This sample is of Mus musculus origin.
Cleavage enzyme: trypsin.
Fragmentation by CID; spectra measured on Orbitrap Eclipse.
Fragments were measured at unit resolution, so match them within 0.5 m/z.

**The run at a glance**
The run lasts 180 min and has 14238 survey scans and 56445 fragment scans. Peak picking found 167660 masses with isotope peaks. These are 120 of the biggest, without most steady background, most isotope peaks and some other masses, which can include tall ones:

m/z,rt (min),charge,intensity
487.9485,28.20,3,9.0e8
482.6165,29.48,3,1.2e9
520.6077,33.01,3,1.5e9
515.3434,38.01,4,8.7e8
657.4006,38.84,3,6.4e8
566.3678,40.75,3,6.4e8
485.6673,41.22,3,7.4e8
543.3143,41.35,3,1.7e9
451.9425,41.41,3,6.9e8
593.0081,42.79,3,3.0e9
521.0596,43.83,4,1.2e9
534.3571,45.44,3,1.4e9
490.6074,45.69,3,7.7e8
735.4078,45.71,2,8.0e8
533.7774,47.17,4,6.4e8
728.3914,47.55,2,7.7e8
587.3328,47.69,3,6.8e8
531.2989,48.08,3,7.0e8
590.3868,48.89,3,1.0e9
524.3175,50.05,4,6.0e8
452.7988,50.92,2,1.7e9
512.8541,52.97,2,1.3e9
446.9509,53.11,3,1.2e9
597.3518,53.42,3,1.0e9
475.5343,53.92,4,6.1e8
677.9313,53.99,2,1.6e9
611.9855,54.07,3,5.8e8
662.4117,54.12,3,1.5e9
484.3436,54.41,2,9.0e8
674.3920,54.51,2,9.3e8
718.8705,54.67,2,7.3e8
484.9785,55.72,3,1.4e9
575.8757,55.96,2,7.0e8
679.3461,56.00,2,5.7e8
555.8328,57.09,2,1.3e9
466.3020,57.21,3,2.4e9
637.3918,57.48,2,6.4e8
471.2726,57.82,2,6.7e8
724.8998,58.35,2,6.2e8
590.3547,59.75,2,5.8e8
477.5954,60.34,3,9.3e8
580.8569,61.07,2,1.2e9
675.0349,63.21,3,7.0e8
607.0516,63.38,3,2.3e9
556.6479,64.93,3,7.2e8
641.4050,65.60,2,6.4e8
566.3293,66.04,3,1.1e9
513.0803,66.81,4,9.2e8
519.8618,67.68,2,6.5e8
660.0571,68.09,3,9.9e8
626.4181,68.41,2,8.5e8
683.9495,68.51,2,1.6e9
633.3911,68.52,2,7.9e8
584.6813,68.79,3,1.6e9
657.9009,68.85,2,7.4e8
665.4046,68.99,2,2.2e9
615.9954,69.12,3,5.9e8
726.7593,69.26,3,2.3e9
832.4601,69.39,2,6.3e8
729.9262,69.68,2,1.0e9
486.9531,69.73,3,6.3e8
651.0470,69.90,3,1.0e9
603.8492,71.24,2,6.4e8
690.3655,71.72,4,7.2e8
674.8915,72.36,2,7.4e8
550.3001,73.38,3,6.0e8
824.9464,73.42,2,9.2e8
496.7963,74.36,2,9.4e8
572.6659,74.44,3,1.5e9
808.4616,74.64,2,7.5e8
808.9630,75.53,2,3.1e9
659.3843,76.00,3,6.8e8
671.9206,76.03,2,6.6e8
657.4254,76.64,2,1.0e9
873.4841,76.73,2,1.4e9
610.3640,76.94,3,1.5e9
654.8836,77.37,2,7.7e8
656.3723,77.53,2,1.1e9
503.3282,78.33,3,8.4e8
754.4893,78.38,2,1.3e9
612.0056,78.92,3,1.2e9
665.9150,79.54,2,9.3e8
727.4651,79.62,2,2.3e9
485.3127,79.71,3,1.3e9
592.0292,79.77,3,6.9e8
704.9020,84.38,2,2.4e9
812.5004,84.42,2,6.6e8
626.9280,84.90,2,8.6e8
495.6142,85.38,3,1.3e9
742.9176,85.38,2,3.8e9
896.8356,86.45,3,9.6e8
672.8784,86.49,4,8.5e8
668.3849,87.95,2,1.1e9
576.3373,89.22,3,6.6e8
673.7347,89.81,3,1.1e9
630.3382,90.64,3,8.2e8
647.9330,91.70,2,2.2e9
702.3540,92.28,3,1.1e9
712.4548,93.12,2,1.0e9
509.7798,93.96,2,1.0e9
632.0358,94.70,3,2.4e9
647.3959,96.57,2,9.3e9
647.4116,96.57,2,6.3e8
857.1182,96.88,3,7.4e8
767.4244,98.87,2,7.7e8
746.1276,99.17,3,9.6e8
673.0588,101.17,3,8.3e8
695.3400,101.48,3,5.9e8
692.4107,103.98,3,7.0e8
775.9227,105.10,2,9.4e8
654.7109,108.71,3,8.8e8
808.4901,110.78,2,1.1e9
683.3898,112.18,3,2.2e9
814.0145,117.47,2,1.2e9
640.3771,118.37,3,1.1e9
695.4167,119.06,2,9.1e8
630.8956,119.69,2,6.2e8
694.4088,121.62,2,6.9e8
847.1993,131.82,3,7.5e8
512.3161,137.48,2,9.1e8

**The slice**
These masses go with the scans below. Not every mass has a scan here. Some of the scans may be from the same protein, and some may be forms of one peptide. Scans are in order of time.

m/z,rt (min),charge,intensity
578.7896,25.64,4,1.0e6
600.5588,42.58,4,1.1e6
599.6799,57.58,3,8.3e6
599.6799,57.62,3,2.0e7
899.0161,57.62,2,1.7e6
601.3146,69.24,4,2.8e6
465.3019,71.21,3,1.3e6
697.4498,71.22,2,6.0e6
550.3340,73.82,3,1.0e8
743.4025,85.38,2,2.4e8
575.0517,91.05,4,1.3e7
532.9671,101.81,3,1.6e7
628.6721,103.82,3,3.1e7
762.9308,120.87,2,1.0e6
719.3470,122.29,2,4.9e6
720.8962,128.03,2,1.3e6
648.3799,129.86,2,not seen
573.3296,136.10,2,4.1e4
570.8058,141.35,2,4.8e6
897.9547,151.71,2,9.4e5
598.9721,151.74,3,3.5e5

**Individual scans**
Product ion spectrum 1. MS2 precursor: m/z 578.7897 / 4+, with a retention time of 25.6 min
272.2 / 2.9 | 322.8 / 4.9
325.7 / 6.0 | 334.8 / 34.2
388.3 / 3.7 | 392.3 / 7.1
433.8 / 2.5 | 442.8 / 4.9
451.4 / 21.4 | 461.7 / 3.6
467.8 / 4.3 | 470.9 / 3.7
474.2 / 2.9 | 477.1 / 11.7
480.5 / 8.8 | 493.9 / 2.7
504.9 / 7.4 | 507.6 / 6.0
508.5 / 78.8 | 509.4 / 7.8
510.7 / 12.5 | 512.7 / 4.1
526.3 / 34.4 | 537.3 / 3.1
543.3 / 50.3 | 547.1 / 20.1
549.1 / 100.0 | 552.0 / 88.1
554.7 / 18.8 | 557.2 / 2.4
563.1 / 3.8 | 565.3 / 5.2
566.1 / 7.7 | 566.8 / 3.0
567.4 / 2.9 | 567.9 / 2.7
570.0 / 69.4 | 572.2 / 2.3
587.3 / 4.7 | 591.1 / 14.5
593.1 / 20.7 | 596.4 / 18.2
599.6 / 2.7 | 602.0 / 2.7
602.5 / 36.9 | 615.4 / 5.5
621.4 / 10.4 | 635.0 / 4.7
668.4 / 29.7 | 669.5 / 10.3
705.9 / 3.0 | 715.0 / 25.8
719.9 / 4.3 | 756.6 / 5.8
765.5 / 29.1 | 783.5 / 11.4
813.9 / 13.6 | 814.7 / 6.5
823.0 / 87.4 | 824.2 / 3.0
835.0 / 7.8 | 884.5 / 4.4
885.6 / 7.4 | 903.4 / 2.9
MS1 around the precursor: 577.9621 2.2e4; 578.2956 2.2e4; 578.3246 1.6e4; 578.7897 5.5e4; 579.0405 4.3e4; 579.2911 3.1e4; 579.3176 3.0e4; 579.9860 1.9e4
Identified fragments: 451.4 = y1; 508.5 = y2; 668.4 = y3; 334.8 = y3++; 783.5 = y4; 884.5 = y5; 835.0 = y12++; 885.6 = y13++; 543.3 = b2; 635.0 = b9++; 715.0 = b10++; 477.1 = b10+++; 765.5 = b11++; 510.7 = b11+++; 823.0 = b12++; 549.1 = b12+++; 602.5 = b13+++; 621.4 = b14+++; 813.9 = b12-H2O++; 509.4 = y2 M+1; 669.5 = y3 M+1
Candidate: (tmtpro)-THTGERPNAC(cam)TDC(cam)GK(tmtpro) [0.99]
Source protein: Zinc finger protein 787 (Znf787, Q8BIF9)

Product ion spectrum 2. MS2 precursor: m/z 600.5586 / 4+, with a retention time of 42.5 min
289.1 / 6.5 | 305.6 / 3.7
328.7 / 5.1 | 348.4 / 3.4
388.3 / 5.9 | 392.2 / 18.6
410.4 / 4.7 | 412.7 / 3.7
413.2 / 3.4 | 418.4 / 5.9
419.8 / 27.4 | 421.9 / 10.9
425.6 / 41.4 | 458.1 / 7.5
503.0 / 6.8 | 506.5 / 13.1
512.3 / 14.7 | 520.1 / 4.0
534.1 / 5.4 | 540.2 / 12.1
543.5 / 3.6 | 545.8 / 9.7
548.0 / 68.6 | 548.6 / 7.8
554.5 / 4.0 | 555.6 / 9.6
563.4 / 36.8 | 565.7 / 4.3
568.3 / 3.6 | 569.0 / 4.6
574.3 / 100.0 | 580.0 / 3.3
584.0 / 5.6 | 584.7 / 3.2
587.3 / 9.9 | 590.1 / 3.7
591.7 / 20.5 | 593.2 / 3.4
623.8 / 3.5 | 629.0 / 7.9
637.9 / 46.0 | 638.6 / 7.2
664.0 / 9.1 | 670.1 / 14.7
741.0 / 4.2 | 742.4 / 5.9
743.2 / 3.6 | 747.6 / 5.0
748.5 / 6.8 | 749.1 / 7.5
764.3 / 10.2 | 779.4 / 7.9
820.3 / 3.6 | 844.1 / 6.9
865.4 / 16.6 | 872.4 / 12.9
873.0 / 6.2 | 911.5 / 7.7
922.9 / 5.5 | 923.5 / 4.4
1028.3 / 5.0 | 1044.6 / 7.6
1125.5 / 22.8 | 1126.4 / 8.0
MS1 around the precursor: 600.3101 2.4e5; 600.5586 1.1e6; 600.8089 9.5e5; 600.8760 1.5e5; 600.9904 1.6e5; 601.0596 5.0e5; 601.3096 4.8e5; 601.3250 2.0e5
Identified fragments: 392.2 = y3; 764.3 = y6; 865.4 = y7; 1028.3 = y8; 1125.5 = y9; 563.4 = y9++; 779.4 = y10++; 844.1 = y11++; 872.4 = y12++; 922.9 = y13++; 418.4 = b1; 328.7 = b3++; 421.9 = b5++; 637.9 = b6++; 512.3 = b8+++; 670.1 = b12+++; 587.3 = y5-NH3; 1126.4 = y9 M+1
Candidate: (tmtpro)-IHTGEK(tmtpro)PYTC(cam)PDC(cam)GR [0.99]
Source protein: Zinc finger protein 787 (Znf787, Q8BIF9)

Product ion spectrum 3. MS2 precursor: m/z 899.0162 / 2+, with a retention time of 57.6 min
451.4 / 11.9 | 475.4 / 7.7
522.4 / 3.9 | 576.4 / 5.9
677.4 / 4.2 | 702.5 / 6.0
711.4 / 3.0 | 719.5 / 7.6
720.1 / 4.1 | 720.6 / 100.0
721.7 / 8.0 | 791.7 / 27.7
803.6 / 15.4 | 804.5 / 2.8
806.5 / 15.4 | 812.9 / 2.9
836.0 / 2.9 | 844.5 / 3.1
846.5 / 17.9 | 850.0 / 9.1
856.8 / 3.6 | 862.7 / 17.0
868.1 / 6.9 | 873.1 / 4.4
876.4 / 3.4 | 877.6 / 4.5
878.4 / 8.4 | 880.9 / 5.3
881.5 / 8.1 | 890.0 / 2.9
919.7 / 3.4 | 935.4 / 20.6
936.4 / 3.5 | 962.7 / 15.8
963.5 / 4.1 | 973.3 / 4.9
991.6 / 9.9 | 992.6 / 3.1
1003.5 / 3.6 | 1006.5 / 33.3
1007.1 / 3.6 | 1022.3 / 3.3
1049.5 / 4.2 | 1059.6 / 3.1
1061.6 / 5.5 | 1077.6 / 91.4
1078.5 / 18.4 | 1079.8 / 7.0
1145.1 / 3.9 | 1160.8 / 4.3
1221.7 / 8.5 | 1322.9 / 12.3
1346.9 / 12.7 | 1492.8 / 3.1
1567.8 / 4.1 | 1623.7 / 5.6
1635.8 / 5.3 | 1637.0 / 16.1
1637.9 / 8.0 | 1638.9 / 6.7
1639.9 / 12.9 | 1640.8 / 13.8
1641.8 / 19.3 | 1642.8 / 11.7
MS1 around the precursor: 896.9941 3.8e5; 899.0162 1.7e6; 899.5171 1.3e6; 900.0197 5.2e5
Identified fragments: 451.4 = y1; 522.4 = y2; 720.6 = y4; 791.7 = y5; 862.7 = y6; 991.6 = y7; 1221.7 = y9; 1322.9 = y10; 475.4 = b2; 576.4 = b3; 677.4 = b4; 806.5 = b5; 935.4 = b6; 1006.5 = b7; 1077.6 = b8; 1346.9 = b11; 702.5 = y4-H2O; 844.5 = y6-H2O; 1059.6 = b8-H2O; 721.7 = y4 M+1; 936.4 = b6 M+1; 992.6 = y7 M+1; 1078.5 = b8 M+1
Candidate: (tmtpro)-GITTEEAAPTAK(tmtpro) [0.99]
Source protein: Rhodopsin kinase GRK1 (Grk1, Q9WVL4)

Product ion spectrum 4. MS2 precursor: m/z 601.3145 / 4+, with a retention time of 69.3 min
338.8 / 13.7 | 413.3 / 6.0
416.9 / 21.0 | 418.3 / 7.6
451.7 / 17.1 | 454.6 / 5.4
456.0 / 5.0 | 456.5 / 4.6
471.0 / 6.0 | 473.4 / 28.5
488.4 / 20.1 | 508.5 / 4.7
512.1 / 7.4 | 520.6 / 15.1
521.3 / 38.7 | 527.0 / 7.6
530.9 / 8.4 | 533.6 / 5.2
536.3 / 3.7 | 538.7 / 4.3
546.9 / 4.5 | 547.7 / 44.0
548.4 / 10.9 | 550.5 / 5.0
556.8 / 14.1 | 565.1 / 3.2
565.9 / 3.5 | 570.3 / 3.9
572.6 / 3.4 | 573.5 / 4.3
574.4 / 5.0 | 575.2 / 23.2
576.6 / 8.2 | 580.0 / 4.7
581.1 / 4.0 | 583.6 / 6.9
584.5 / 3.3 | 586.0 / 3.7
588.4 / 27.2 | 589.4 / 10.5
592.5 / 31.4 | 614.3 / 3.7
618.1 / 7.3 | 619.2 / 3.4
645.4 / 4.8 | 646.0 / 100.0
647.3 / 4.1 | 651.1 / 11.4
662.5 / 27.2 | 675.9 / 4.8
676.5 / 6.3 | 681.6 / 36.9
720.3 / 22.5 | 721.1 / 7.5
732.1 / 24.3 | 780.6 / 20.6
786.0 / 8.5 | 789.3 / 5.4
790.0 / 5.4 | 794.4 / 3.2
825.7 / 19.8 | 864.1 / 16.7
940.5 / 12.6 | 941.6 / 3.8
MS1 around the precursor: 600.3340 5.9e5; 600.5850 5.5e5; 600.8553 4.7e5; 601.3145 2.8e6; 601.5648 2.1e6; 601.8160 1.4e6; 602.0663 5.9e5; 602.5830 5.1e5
Identified fragments: 451.7 = y1; 676.5 = y3; 338.8 = y3++; 416.9 = y4++; 530.9 = y6++; 588.4 = y7++; 646.0 = y8++; 681.6 = y9++; 732.1 = y10++; 662.5 = b3; 825.7 = b4; 940.5 = b5; 786.0 = b11++; 864.1 = b12++; 547.7 = b2 or b7-H2O++; 941.6 = b5 M+1
Candidate: (tmtpro)-IEDYDTADDDLRPQK(tmtpro) [0.99]
Source protein: Rhodopsin kinase GRK1 (Grk1, Q9WVL4)

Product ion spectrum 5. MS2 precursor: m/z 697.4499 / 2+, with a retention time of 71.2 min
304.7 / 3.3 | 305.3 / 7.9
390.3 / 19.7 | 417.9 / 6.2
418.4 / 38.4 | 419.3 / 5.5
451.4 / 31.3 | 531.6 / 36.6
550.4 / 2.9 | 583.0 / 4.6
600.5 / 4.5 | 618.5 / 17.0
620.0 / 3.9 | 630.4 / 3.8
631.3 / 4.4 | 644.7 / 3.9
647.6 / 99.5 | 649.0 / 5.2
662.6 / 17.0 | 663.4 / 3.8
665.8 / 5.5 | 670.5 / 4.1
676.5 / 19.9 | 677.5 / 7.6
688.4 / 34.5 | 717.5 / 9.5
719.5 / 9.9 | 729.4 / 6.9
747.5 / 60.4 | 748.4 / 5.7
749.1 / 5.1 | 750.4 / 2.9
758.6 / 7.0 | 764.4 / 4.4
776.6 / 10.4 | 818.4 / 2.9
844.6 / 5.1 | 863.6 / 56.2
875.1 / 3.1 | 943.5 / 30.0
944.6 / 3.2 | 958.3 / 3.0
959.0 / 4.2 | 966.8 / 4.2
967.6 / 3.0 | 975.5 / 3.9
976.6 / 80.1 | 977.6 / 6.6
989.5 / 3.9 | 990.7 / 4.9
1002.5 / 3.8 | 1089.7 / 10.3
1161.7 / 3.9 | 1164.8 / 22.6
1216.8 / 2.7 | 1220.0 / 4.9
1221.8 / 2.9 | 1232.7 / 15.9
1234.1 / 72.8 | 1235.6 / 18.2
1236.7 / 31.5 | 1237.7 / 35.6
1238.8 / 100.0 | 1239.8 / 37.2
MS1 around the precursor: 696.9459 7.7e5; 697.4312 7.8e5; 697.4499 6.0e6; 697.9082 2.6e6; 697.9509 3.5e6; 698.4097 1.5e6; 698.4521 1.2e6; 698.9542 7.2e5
Identified fragments: 451.4 = y1; 550.4 = y2; 647.6 = y3; 776.6 = y4; 863.6 = y5; 976.6 = y6; 418.4 = b1; 531.6 = b2; 618.5 = b3; 747.5 = b4; 844.6 = b5; 943.5 = b6; 630.4 = y3-NH3; 758.6 = y4-H2O; 600.5 = b3-H2O; 390.3 = a1; 719.5 = a4; 688.4 = parent-H2O++; 419.3 = b1 M+1; 748.4 = b4 M+1; 944.6 = b6 M+1; 977.6 = y6 M+1
Candidate: (tmtpro)-IISEPVK(tmtpro) [0.98]
Source protein: Rhodopsin kinase GRK1 (Grk1, Q9WVL4) (or a close relative)

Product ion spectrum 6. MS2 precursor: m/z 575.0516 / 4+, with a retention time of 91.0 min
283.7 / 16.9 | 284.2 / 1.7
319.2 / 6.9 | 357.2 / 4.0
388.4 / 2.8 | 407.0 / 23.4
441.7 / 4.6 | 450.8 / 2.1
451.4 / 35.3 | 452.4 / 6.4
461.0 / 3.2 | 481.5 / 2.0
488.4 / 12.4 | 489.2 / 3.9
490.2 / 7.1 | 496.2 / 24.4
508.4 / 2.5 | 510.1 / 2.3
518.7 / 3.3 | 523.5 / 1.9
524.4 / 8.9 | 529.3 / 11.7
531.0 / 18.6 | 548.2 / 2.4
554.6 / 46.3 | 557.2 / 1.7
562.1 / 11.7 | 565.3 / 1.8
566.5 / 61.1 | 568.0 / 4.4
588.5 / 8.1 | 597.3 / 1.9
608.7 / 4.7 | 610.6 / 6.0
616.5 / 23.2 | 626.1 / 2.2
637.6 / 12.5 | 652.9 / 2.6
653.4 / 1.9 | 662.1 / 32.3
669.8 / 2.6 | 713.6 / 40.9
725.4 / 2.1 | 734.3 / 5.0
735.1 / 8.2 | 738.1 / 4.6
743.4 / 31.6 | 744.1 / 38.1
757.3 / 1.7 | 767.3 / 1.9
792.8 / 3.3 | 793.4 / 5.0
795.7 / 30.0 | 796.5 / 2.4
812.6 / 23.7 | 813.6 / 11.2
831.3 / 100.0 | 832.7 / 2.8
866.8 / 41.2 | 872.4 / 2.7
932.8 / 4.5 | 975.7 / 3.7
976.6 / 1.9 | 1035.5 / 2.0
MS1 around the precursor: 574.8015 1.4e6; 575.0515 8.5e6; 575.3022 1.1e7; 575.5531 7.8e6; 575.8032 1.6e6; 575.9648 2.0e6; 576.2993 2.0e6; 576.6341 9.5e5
Identified fragments: 451.4 = y1; 637.6 = y3; 524.4 = y7++; 588.5 = y8++; 662.1 = y9++; 743.4 = y10++; 496.2 = y10+++; 529.3 = y11+++; 713.6 = b4; 812.6 = b5; 407.0 = b5++; 975.7 = b6; 488.4 = b6++; 562.1 = b7++; 626.1 = b8++; 738.1 = b10++; 795.7 = b11++; 831.3 = b12++; 283.7 = y2++ or b3++; 566.5 = y2 or b3; 866.8 = y12++ or b13++; 452.4 = y1 M+1; 813.6 = b5 M+1; 976.6 = b6 M+1
Candidate: (tmtpro)-GFGFVYFQSHDAADK(tmtpro) [0.99]
Source protein: Heterogeneous nuclear ribonucleoprotein A0 (Hnrnpa0, Q9CX86)

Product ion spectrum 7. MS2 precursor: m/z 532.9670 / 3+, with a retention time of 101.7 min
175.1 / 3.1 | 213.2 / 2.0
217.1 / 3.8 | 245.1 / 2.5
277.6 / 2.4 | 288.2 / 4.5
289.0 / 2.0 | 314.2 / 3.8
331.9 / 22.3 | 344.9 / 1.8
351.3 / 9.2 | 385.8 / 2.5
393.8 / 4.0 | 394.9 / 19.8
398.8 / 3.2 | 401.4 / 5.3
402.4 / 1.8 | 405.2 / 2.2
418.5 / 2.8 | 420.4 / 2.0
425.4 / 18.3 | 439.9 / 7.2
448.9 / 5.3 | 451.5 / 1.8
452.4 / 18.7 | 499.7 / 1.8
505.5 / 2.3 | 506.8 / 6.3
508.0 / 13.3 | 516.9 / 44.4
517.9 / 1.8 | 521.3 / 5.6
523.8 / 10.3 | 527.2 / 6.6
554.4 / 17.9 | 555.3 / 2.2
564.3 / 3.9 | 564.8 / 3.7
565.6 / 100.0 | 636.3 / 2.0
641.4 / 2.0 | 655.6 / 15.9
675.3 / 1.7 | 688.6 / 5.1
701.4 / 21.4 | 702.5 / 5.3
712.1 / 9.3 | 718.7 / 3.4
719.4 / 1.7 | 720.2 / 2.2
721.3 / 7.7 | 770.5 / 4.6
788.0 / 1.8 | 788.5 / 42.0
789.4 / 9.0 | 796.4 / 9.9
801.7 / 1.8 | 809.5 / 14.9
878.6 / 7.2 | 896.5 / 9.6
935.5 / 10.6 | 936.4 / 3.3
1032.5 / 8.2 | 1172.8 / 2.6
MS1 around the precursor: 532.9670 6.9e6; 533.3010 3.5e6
Identified fragments: 175.1 = y1; 288.2 = y2; 425.4 = y3; 554.4 = y4; 701.4 = y5; 351.3 = y5++; 788.5 = y6; 394.9 = y6++; 935.5 = y7; 1032.5 = y8; 516.9 = y8++; 452.4 = b1; 565.6 = b2; 331.9 = b3++; 809.5 = b4; 896.5 = b5; 448.9 = b5++; 1172.8 = b7; 655.6 = b8++; 712.1 = b9++; 770.5 = y6-H2O; 385.8 = y6-H2O++; 508.0 = y8-H2O++; 878.6 = b5-H2O; 439.9 = b5-H2O++; 555.3 = y4 M+1; 702.5 = y5 M+1; 789.4 = y6 M+1; 936.4 = y7 M+1
Candidate: (tmtpro)-FLPFSFEHIR [0.99]
Source protein: V-type proton ATPase 116 kDa subunit a 1 (Atp6v0a1, Q9Z1G4)

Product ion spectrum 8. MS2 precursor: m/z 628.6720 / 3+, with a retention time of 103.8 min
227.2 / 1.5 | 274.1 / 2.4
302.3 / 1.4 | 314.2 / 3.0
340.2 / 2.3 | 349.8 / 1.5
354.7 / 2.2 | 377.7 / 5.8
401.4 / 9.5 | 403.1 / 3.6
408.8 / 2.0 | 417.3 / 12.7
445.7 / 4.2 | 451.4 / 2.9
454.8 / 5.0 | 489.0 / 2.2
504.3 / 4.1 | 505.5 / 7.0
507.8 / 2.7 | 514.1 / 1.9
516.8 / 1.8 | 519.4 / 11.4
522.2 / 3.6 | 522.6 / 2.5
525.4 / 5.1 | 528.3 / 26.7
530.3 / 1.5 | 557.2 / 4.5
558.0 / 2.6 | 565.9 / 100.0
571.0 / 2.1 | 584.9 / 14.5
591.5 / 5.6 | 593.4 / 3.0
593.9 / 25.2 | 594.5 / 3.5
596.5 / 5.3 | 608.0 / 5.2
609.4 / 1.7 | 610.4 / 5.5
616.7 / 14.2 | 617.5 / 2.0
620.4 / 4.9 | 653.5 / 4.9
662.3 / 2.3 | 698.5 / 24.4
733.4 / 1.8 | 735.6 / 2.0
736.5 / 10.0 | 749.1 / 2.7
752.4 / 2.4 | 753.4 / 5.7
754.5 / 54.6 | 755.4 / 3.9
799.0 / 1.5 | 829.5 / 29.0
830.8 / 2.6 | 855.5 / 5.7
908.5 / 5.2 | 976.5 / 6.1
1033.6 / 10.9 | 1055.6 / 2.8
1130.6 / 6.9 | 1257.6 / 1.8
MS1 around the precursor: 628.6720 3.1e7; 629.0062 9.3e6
Identified fragments: 401.4 = y3; 314.2 = y5++; 698.5 = y6; 829.5 = y7; 976.5 = y8; 489.0 = y8++; 1033.6 = y9; 1130.6 = y10; 565.9 = y10++; 616.7 = y11++; 525.4 = b2; 596.5 = b3; 653.5 = b4; 754.5 = b5; 908.5 = b7; 454.8 = b7++; 1055.6 = b8; 528.3 = b8++; 593.9 = b9++; 855.5 = b14++; 610.4 = y5-NH3; 736.5 = b5-H2O; 519.4 = b8-H2O++; 584.9 = b9-H2O++; 620.4 = b10-H2O++; 755.4 = b5 M+1
Candidate: (tmtpro)-GYAGTPGFMAPELLR [0.99]
Source protein: Rhodopsin kinase GRK1 (Grk1, Q9WVL4)

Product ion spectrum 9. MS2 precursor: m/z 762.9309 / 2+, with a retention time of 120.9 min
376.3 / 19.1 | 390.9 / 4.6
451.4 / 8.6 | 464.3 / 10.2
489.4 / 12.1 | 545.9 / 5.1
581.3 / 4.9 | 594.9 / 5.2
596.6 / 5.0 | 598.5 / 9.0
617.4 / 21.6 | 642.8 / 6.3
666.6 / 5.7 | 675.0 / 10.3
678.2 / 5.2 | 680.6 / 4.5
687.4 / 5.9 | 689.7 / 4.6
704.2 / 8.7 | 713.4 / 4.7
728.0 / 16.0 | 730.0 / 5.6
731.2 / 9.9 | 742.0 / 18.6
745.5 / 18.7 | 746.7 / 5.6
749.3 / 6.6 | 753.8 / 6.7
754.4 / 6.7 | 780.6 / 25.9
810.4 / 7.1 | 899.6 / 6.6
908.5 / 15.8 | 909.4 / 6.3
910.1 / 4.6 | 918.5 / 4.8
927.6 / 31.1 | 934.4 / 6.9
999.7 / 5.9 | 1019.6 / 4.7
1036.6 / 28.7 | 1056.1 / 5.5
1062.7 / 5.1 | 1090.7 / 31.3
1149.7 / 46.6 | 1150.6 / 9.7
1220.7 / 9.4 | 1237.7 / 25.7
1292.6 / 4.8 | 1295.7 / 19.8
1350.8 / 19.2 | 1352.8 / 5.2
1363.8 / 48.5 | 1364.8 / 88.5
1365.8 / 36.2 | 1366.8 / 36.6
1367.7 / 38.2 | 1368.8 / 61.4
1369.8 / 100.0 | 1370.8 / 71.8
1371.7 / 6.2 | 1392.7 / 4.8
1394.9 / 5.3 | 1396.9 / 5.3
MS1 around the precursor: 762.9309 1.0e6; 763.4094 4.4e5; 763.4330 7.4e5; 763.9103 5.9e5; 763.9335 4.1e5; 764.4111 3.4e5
Identified fragments: 598.5 = y4; 745.5 = y5; 908.5 = y6; 1036.6 = y7; 1149.7 = y8; 376.3 = b1; 489.4 = b2; 617.4 = b3; 780.6 = b4; 927.6 = b5; 1090.7 = b6; 1237.7 = b7; 1350.8 = b8; 1019.6 = y7-NH3; 1220.7 = b7-NH3; 899.6 = a5; 1062.7 = a6; 909.4 = y6 M+1; 1150.6 = y8 M+1
Candidate: (tmtpro)-ALQYFYFLR [0.99]
Source protein: Nuclear pore complex protein Nup93 (Nup93, Q8BJ71)

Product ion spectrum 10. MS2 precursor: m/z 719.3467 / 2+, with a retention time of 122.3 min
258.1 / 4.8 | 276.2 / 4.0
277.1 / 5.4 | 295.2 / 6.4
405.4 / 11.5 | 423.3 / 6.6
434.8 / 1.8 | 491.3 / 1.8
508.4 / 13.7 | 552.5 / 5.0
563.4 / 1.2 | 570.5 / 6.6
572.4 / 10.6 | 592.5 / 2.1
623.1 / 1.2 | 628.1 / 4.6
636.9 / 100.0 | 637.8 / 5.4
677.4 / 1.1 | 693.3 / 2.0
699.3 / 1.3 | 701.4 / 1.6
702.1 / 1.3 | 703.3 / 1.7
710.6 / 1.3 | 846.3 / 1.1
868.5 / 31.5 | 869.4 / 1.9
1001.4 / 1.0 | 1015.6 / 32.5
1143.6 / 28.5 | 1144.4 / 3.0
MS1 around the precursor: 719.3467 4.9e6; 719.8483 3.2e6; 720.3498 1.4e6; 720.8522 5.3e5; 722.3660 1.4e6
Identified fragments: 295.2 = y2; 423.3 = y3; 491.3 = b2; 592.5 = b3; 868.5 = b5; 1015.6 = b6; 1143.6 = b7; 277.1 = y2-H2O; 405.4 = y3-H2O; 699.3 = y5-H2O; 869.4 = b5 M+1
Candidate: (tmtpro)-ADTEFFQEF [0.99]
Source protein: Rhodopsin kinase GRK1 (Grk1, Q9WVL4)

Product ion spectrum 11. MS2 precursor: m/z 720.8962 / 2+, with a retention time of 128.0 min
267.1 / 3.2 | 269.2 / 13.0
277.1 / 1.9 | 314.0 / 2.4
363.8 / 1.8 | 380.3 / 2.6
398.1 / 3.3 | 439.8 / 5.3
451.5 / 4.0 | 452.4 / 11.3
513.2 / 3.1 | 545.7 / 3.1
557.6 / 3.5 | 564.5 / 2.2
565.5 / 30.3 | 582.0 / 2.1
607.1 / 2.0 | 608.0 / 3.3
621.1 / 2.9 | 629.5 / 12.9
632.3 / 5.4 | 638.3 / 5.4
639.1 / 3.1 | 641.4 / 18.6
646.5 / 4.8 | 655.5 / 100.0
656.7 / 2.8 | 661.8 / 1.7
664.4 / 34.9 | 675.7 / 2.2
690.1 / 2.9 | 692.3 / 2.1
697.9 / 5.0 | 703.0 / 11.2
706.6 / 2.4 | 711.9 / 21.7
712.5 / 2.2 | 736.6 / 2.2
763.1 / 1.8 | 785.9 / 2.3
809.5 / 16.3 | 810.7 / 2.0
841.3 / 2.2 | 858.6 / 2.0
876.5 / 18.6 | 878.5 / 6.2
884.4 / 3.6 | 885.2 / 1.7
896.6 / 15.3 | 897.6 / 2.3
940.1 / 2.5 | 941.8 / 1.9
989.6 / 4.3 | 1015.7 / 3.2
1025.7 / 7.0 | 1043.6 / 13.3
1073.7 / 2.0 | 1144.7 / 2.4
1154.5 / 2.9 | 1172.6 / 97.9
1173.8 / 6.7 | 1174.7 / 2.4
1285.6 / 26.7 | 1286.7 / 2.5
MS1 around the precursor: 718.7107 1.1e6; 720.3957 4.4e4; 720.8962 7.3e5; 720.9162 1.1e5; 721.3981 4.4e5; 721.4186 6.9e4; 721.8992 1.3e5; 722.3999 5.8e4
Compared with scan 7, the neutral mass is about 156.10 Da lighter. Shared peaks include that scan's b1, b2, b4, b5, b7 and b8++. Moved by the same mass: scan 7's y3 to 269.2 (y2 here), y6 to 632.3 (y5 here), y8 to 876.5 (y7 here).
Identified fragments: 269.2 = y2; 632.3 = y5; 876.5 = y7; 989.6 = y8; 452.4 = b1; 565.5 = b2; 809.5 = b4; 896.6 = b5; 1043.6 = b6; 1172.6 = b7; 655.5 = b8++; 380.3 = y3-H2O; 878.5 = b5-H2O; 1025.7 = b6-H2O; 1015.7 = a6; 1144.7 = a7; 711.9 = parent-H2O++; 897.6 = b5 M+1; 1173.8 = b7 M+1
Candidate: (tmtpro)-FLPFSFEHI [0.99]
Source protein: V-type proton ATPase 116 kDa subunit a 1 (Atp6v0a1, Q9Z1G4)

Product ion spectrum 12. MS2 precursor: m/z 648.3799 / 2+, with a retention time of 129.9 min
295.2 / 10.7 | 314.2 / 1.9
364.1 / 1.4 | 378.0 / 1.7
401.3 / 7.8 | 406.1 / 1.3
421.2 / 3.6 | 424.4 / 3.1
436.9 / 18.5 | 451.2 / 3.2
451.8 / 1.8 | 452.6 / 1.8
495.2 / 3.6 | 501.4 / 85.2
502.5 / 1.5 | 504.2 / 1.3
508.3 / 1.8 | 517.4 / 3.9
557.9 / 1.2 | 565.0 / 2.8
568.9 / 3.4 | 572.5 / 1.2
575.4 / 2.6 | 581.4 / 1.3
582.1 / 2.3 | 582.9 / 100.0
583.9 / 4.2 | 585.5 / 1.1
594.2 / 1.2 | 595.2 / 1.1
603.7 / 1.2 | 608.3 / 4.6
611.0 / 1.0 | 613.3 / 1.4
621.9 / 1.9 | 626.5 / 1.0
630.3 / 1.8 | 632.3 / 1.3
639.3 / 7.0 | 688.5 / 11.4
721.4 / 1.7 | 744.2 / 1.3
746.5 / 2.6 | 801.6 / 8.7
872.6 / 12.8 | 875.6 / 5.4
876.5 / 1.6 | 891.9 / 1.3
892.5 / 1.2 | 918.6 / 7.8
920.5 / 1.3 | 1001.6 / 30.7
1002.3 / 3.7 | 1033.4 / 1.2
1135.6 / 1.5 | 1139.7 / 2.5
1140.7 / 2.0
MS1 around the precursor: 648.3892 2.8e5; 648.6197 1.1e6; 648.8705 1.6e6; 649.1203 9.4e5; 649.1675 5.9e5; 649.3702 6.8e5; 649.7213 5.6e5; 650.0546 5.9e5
Identified fragments: 295.2 = y2; 424.4 = y3; 495.2 = y4; 608.3 = y5; 575.4 = b3; 688.5 = b4; 801.6 = b5; 872.6 = b6; 1001.6 = b7; 639.3 = parent-H2O++
Candidate: (tmtpro)-AQAILAEYL [0.99]
Source protein: Rhodopsin kinase GRK1 (Grk1, Q9WVL4)

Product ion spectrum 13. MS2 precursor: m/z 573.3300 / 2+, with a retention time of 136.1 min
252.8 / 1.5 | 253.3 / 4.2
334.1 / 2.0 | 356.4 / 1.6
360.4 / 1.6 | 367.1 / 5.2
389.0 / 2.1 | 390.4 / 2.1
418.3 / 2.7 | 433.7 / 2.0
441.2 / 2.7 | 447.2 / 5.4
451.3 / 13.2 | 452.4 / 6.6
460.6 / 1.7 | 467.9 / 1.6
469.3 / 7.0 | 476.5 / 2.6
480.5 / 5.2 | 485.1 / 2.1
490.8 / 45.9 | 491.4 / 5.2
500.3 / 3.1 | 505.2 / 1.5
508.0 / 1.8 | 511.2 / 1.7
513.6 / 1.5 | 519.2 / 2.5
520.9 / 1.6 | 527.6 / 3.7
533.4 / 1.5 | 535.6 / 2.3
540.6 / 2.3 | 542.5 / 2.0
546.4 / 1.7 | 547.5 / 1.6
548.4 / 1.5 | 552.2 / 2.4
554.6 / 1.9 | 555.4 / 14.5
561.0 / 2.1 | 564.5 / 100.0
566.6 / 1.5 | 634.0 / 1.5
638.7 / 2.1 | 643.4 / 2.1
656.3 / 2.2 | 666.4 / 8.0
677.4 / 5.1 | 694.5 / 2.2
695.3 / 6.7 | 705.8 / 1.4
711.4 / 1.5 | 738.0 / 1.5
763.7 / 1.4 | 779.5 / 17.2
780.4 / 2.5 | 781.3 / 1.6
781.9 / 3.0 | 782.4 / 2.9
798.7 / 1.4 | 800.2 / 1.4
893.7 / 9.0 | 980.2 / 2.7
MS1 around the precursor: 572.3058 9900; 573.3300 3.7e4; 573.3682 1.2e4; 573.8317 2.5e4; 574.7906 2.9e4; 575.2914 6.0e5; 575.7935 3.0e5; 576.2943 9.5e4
Identified fragments: 253.3 = y2; 367.1 = y3; 418.3 = b1; 666.4 = b3; 779.5 = b4; 893.7 = b5; 390.4 = a1; 491.4 = a2; 564.5 = parent-H2O++; 780.4 = b4 M+1
Candidate: (tmtpro)-LTFLNSF [0.98]
Source protein: V-type proton ATPase 116 kDa subunit a 1 (Atp6v0a1, Q9Z1G4) (or a close relative)

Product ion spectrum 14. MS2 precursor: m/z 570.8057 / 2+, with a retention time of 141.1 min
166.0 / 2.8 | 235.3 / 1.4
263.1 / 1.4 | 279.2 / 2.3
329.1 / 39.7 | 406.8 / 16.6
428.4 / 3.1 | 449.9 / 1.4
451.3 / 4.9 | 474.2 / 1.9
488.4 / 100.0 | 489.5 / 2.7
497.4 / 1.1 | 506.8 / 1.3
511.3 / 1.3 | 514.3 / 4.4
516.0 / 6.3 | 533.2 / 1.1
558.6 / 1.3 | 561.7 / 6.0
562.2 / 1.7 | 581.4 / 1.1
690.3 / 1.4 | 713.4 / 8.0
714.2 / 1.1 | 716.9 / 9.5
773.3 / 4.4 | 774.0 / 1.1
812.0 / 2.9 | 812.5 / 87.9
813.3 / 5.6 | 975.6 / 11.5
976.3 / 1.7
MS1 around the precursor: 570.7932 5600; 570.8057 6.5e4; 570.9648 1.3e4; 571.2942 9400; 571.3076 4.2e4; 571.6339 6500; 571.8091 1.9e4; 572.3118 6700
Relative to scan 6, the neutral mass is about 1156.58 Da lighter. The peaks in common include scan 6's b4, b5 and b6.
Identified fragments: 166.0 = y1; 329.1 = y2; 428.4 = y3; 713.4 = b4; 812.5 = b5; 975.6 = b6; 561.7 = parent-H2O++; 714.2 = b4 M+1; 813.3 = b5 M+1
Candidate: (tmtpro)-GFGFVYF [0.90]
Source protein: Heterogeneous nuclear ribonucleoprotein A0 (Hnrnpa0, Q9CX86)

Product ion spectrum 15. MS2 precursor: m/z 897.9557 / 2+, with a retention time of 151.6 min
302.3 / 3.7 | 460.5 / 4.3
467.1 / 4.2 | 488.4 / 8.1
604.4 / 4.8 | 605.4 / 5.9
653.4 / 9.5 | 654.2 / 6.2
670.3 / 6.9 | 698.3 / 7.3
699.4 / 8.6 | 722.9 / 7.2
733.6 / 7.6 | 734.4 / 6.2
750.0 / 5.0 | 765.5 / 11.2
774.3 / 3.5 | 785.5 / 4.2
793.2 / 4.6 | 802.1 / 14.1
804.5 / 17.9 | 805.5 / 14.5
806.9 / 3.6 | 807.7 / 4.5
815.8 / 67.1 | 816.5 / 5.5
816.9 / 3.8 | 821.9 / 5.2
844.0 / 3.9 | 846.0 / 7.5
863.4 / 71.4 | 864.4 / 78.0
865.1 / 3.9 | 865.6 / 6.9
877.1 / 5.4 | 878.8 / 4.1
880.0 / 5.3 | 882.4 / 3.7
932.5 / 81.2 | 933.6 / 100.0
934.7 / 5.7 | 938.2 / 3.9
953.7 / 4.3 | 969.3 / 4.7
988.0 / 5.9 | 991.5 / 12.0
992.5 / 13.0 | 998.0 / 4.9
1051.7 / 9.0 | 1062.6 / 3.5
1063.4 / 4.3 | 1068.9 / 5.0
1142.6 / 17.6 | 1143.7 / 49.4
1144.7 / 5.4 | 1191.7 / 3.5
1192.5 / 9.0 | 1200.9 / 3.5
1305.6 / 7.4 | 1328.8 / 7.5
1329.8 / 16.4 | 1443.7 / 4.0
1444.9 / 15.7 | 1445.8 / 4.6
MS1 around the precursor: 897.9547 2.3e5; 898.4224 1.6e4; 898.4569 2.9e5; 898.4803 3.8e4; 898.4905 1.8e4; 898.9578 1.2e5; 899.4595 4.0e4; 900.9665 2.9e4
Identified fragments: 467.1 = y3; 653.4 = y5; 863.4 = y7; 991.5 = y8; 1062.6 = y9; 1191.7 = y10; 604.4 = b2; 733.6 = b3; 804.5 = b4; 932.5 = b5; 1142.6 = b7; 1328.8 = b9; 1443.7 = b10
Candidate: (tmtpro)-WLEAQPIGEDWF [0.99]
Source protein: Rhodopsin kinase GRK1 (Grk1, Q9WVL4)

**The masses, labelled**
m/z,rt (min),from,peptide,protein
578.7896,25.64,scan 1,(tmtpro)-THTGERPNAC(cam)TDC(cam)GK(tmtpro),Znf787
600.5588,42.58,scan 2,(tmtpro)-IHTGEK(tmtpro)PYTC(cam)PDC(cam)GR,Znf787
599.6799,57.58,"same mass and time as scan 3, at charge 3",(tmtpro)-GITTEEAAPTAK(tmtpro),Grk1
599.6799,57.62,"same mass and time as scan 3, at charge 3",(tmtpro)-GITTEEAAPTAK(tmtpro),Grk1
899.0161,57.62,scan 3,(tmtpro)-GITTEEAAPTAK(tmtpro),Grk1
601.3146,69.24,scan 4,(tmtpro)-IEDYDTADDDLRPQK(tmtpro),Grk1
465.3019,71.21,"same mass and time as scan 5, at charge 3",(tmtpro)-IISEPVK(tmtpro),Grk1 (or a close relative)
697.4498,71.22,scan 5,(tmtpro)-IISEPVK(tmtpro),Grk1 (or a close relative)
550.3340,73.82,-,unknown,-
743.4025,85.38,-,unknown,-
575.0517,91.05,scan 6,(tmtpro)-GFGFVYFQSHDAADK(tmtpro),Hnrnpa0
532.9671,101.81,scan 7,(tmtpro)-FLPFSFEHIR,Atp6v0a1
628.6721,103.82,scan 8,(tmtpro)-GYAGTPGFMAPELLR,Grk1
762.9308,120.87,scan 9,(tmtpro)-ALQYFYFLR,Nup93
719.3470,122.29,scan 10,(tmtpro)-ADTEFFQEF,Grk1
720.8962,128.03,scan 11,(tmtpro)-FLPFSFEHI,Atp6v0a1
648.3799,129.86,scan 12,(tmtpro)-AQAILAEYL,Grk1
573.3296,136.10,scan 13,(tmtpro)-LTFLNSF,Atp6v0a1 (or a close relative)
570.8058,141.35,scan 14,(tmtpro)-GFGFVYF,Hnrnpa0
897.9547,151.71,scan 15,(tmtpro)-WLEAQPIGEDWF,Grk1
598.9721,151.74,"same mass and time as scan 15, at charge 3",(tmtpro)-WLEAQPIGEDWF,Grk1

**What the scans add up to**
- Scans 1 and 2: 2 peptides of Zinc finger protein 787 (Znf787, Q8BIF9). These scans cover residues 87-101 and 143-157 of its 381 residues.
- Scans 3, 4, 5, 8, 10, 12 and 15: 7 peptides of Rhodopsin kinase GRK1 (Grk1, Q9WVL4). These scans cover residues 92-115, 179-190, 351-365, 408-414, 501-509 and 546-557 of its 564 residues. 1 of the peptides could also come from a close relative.
- Scans 6 and 14: 2 peptides of Heterogeneous nuclear ribonucleoprotein A0 (Hnrnpa0, Q9CX86). These scans cover residues 140-154 of its 305 residues.
- Scans 7, 11 and 13: 3 peptides of V-type proton ATPase 116 kDa subunit a 1 (Atp6v0a1, Q9Z1G4). These scans cover residues 537-543 and 824-833 of its 839 residues. 1 of the peptides could also come from a close relative.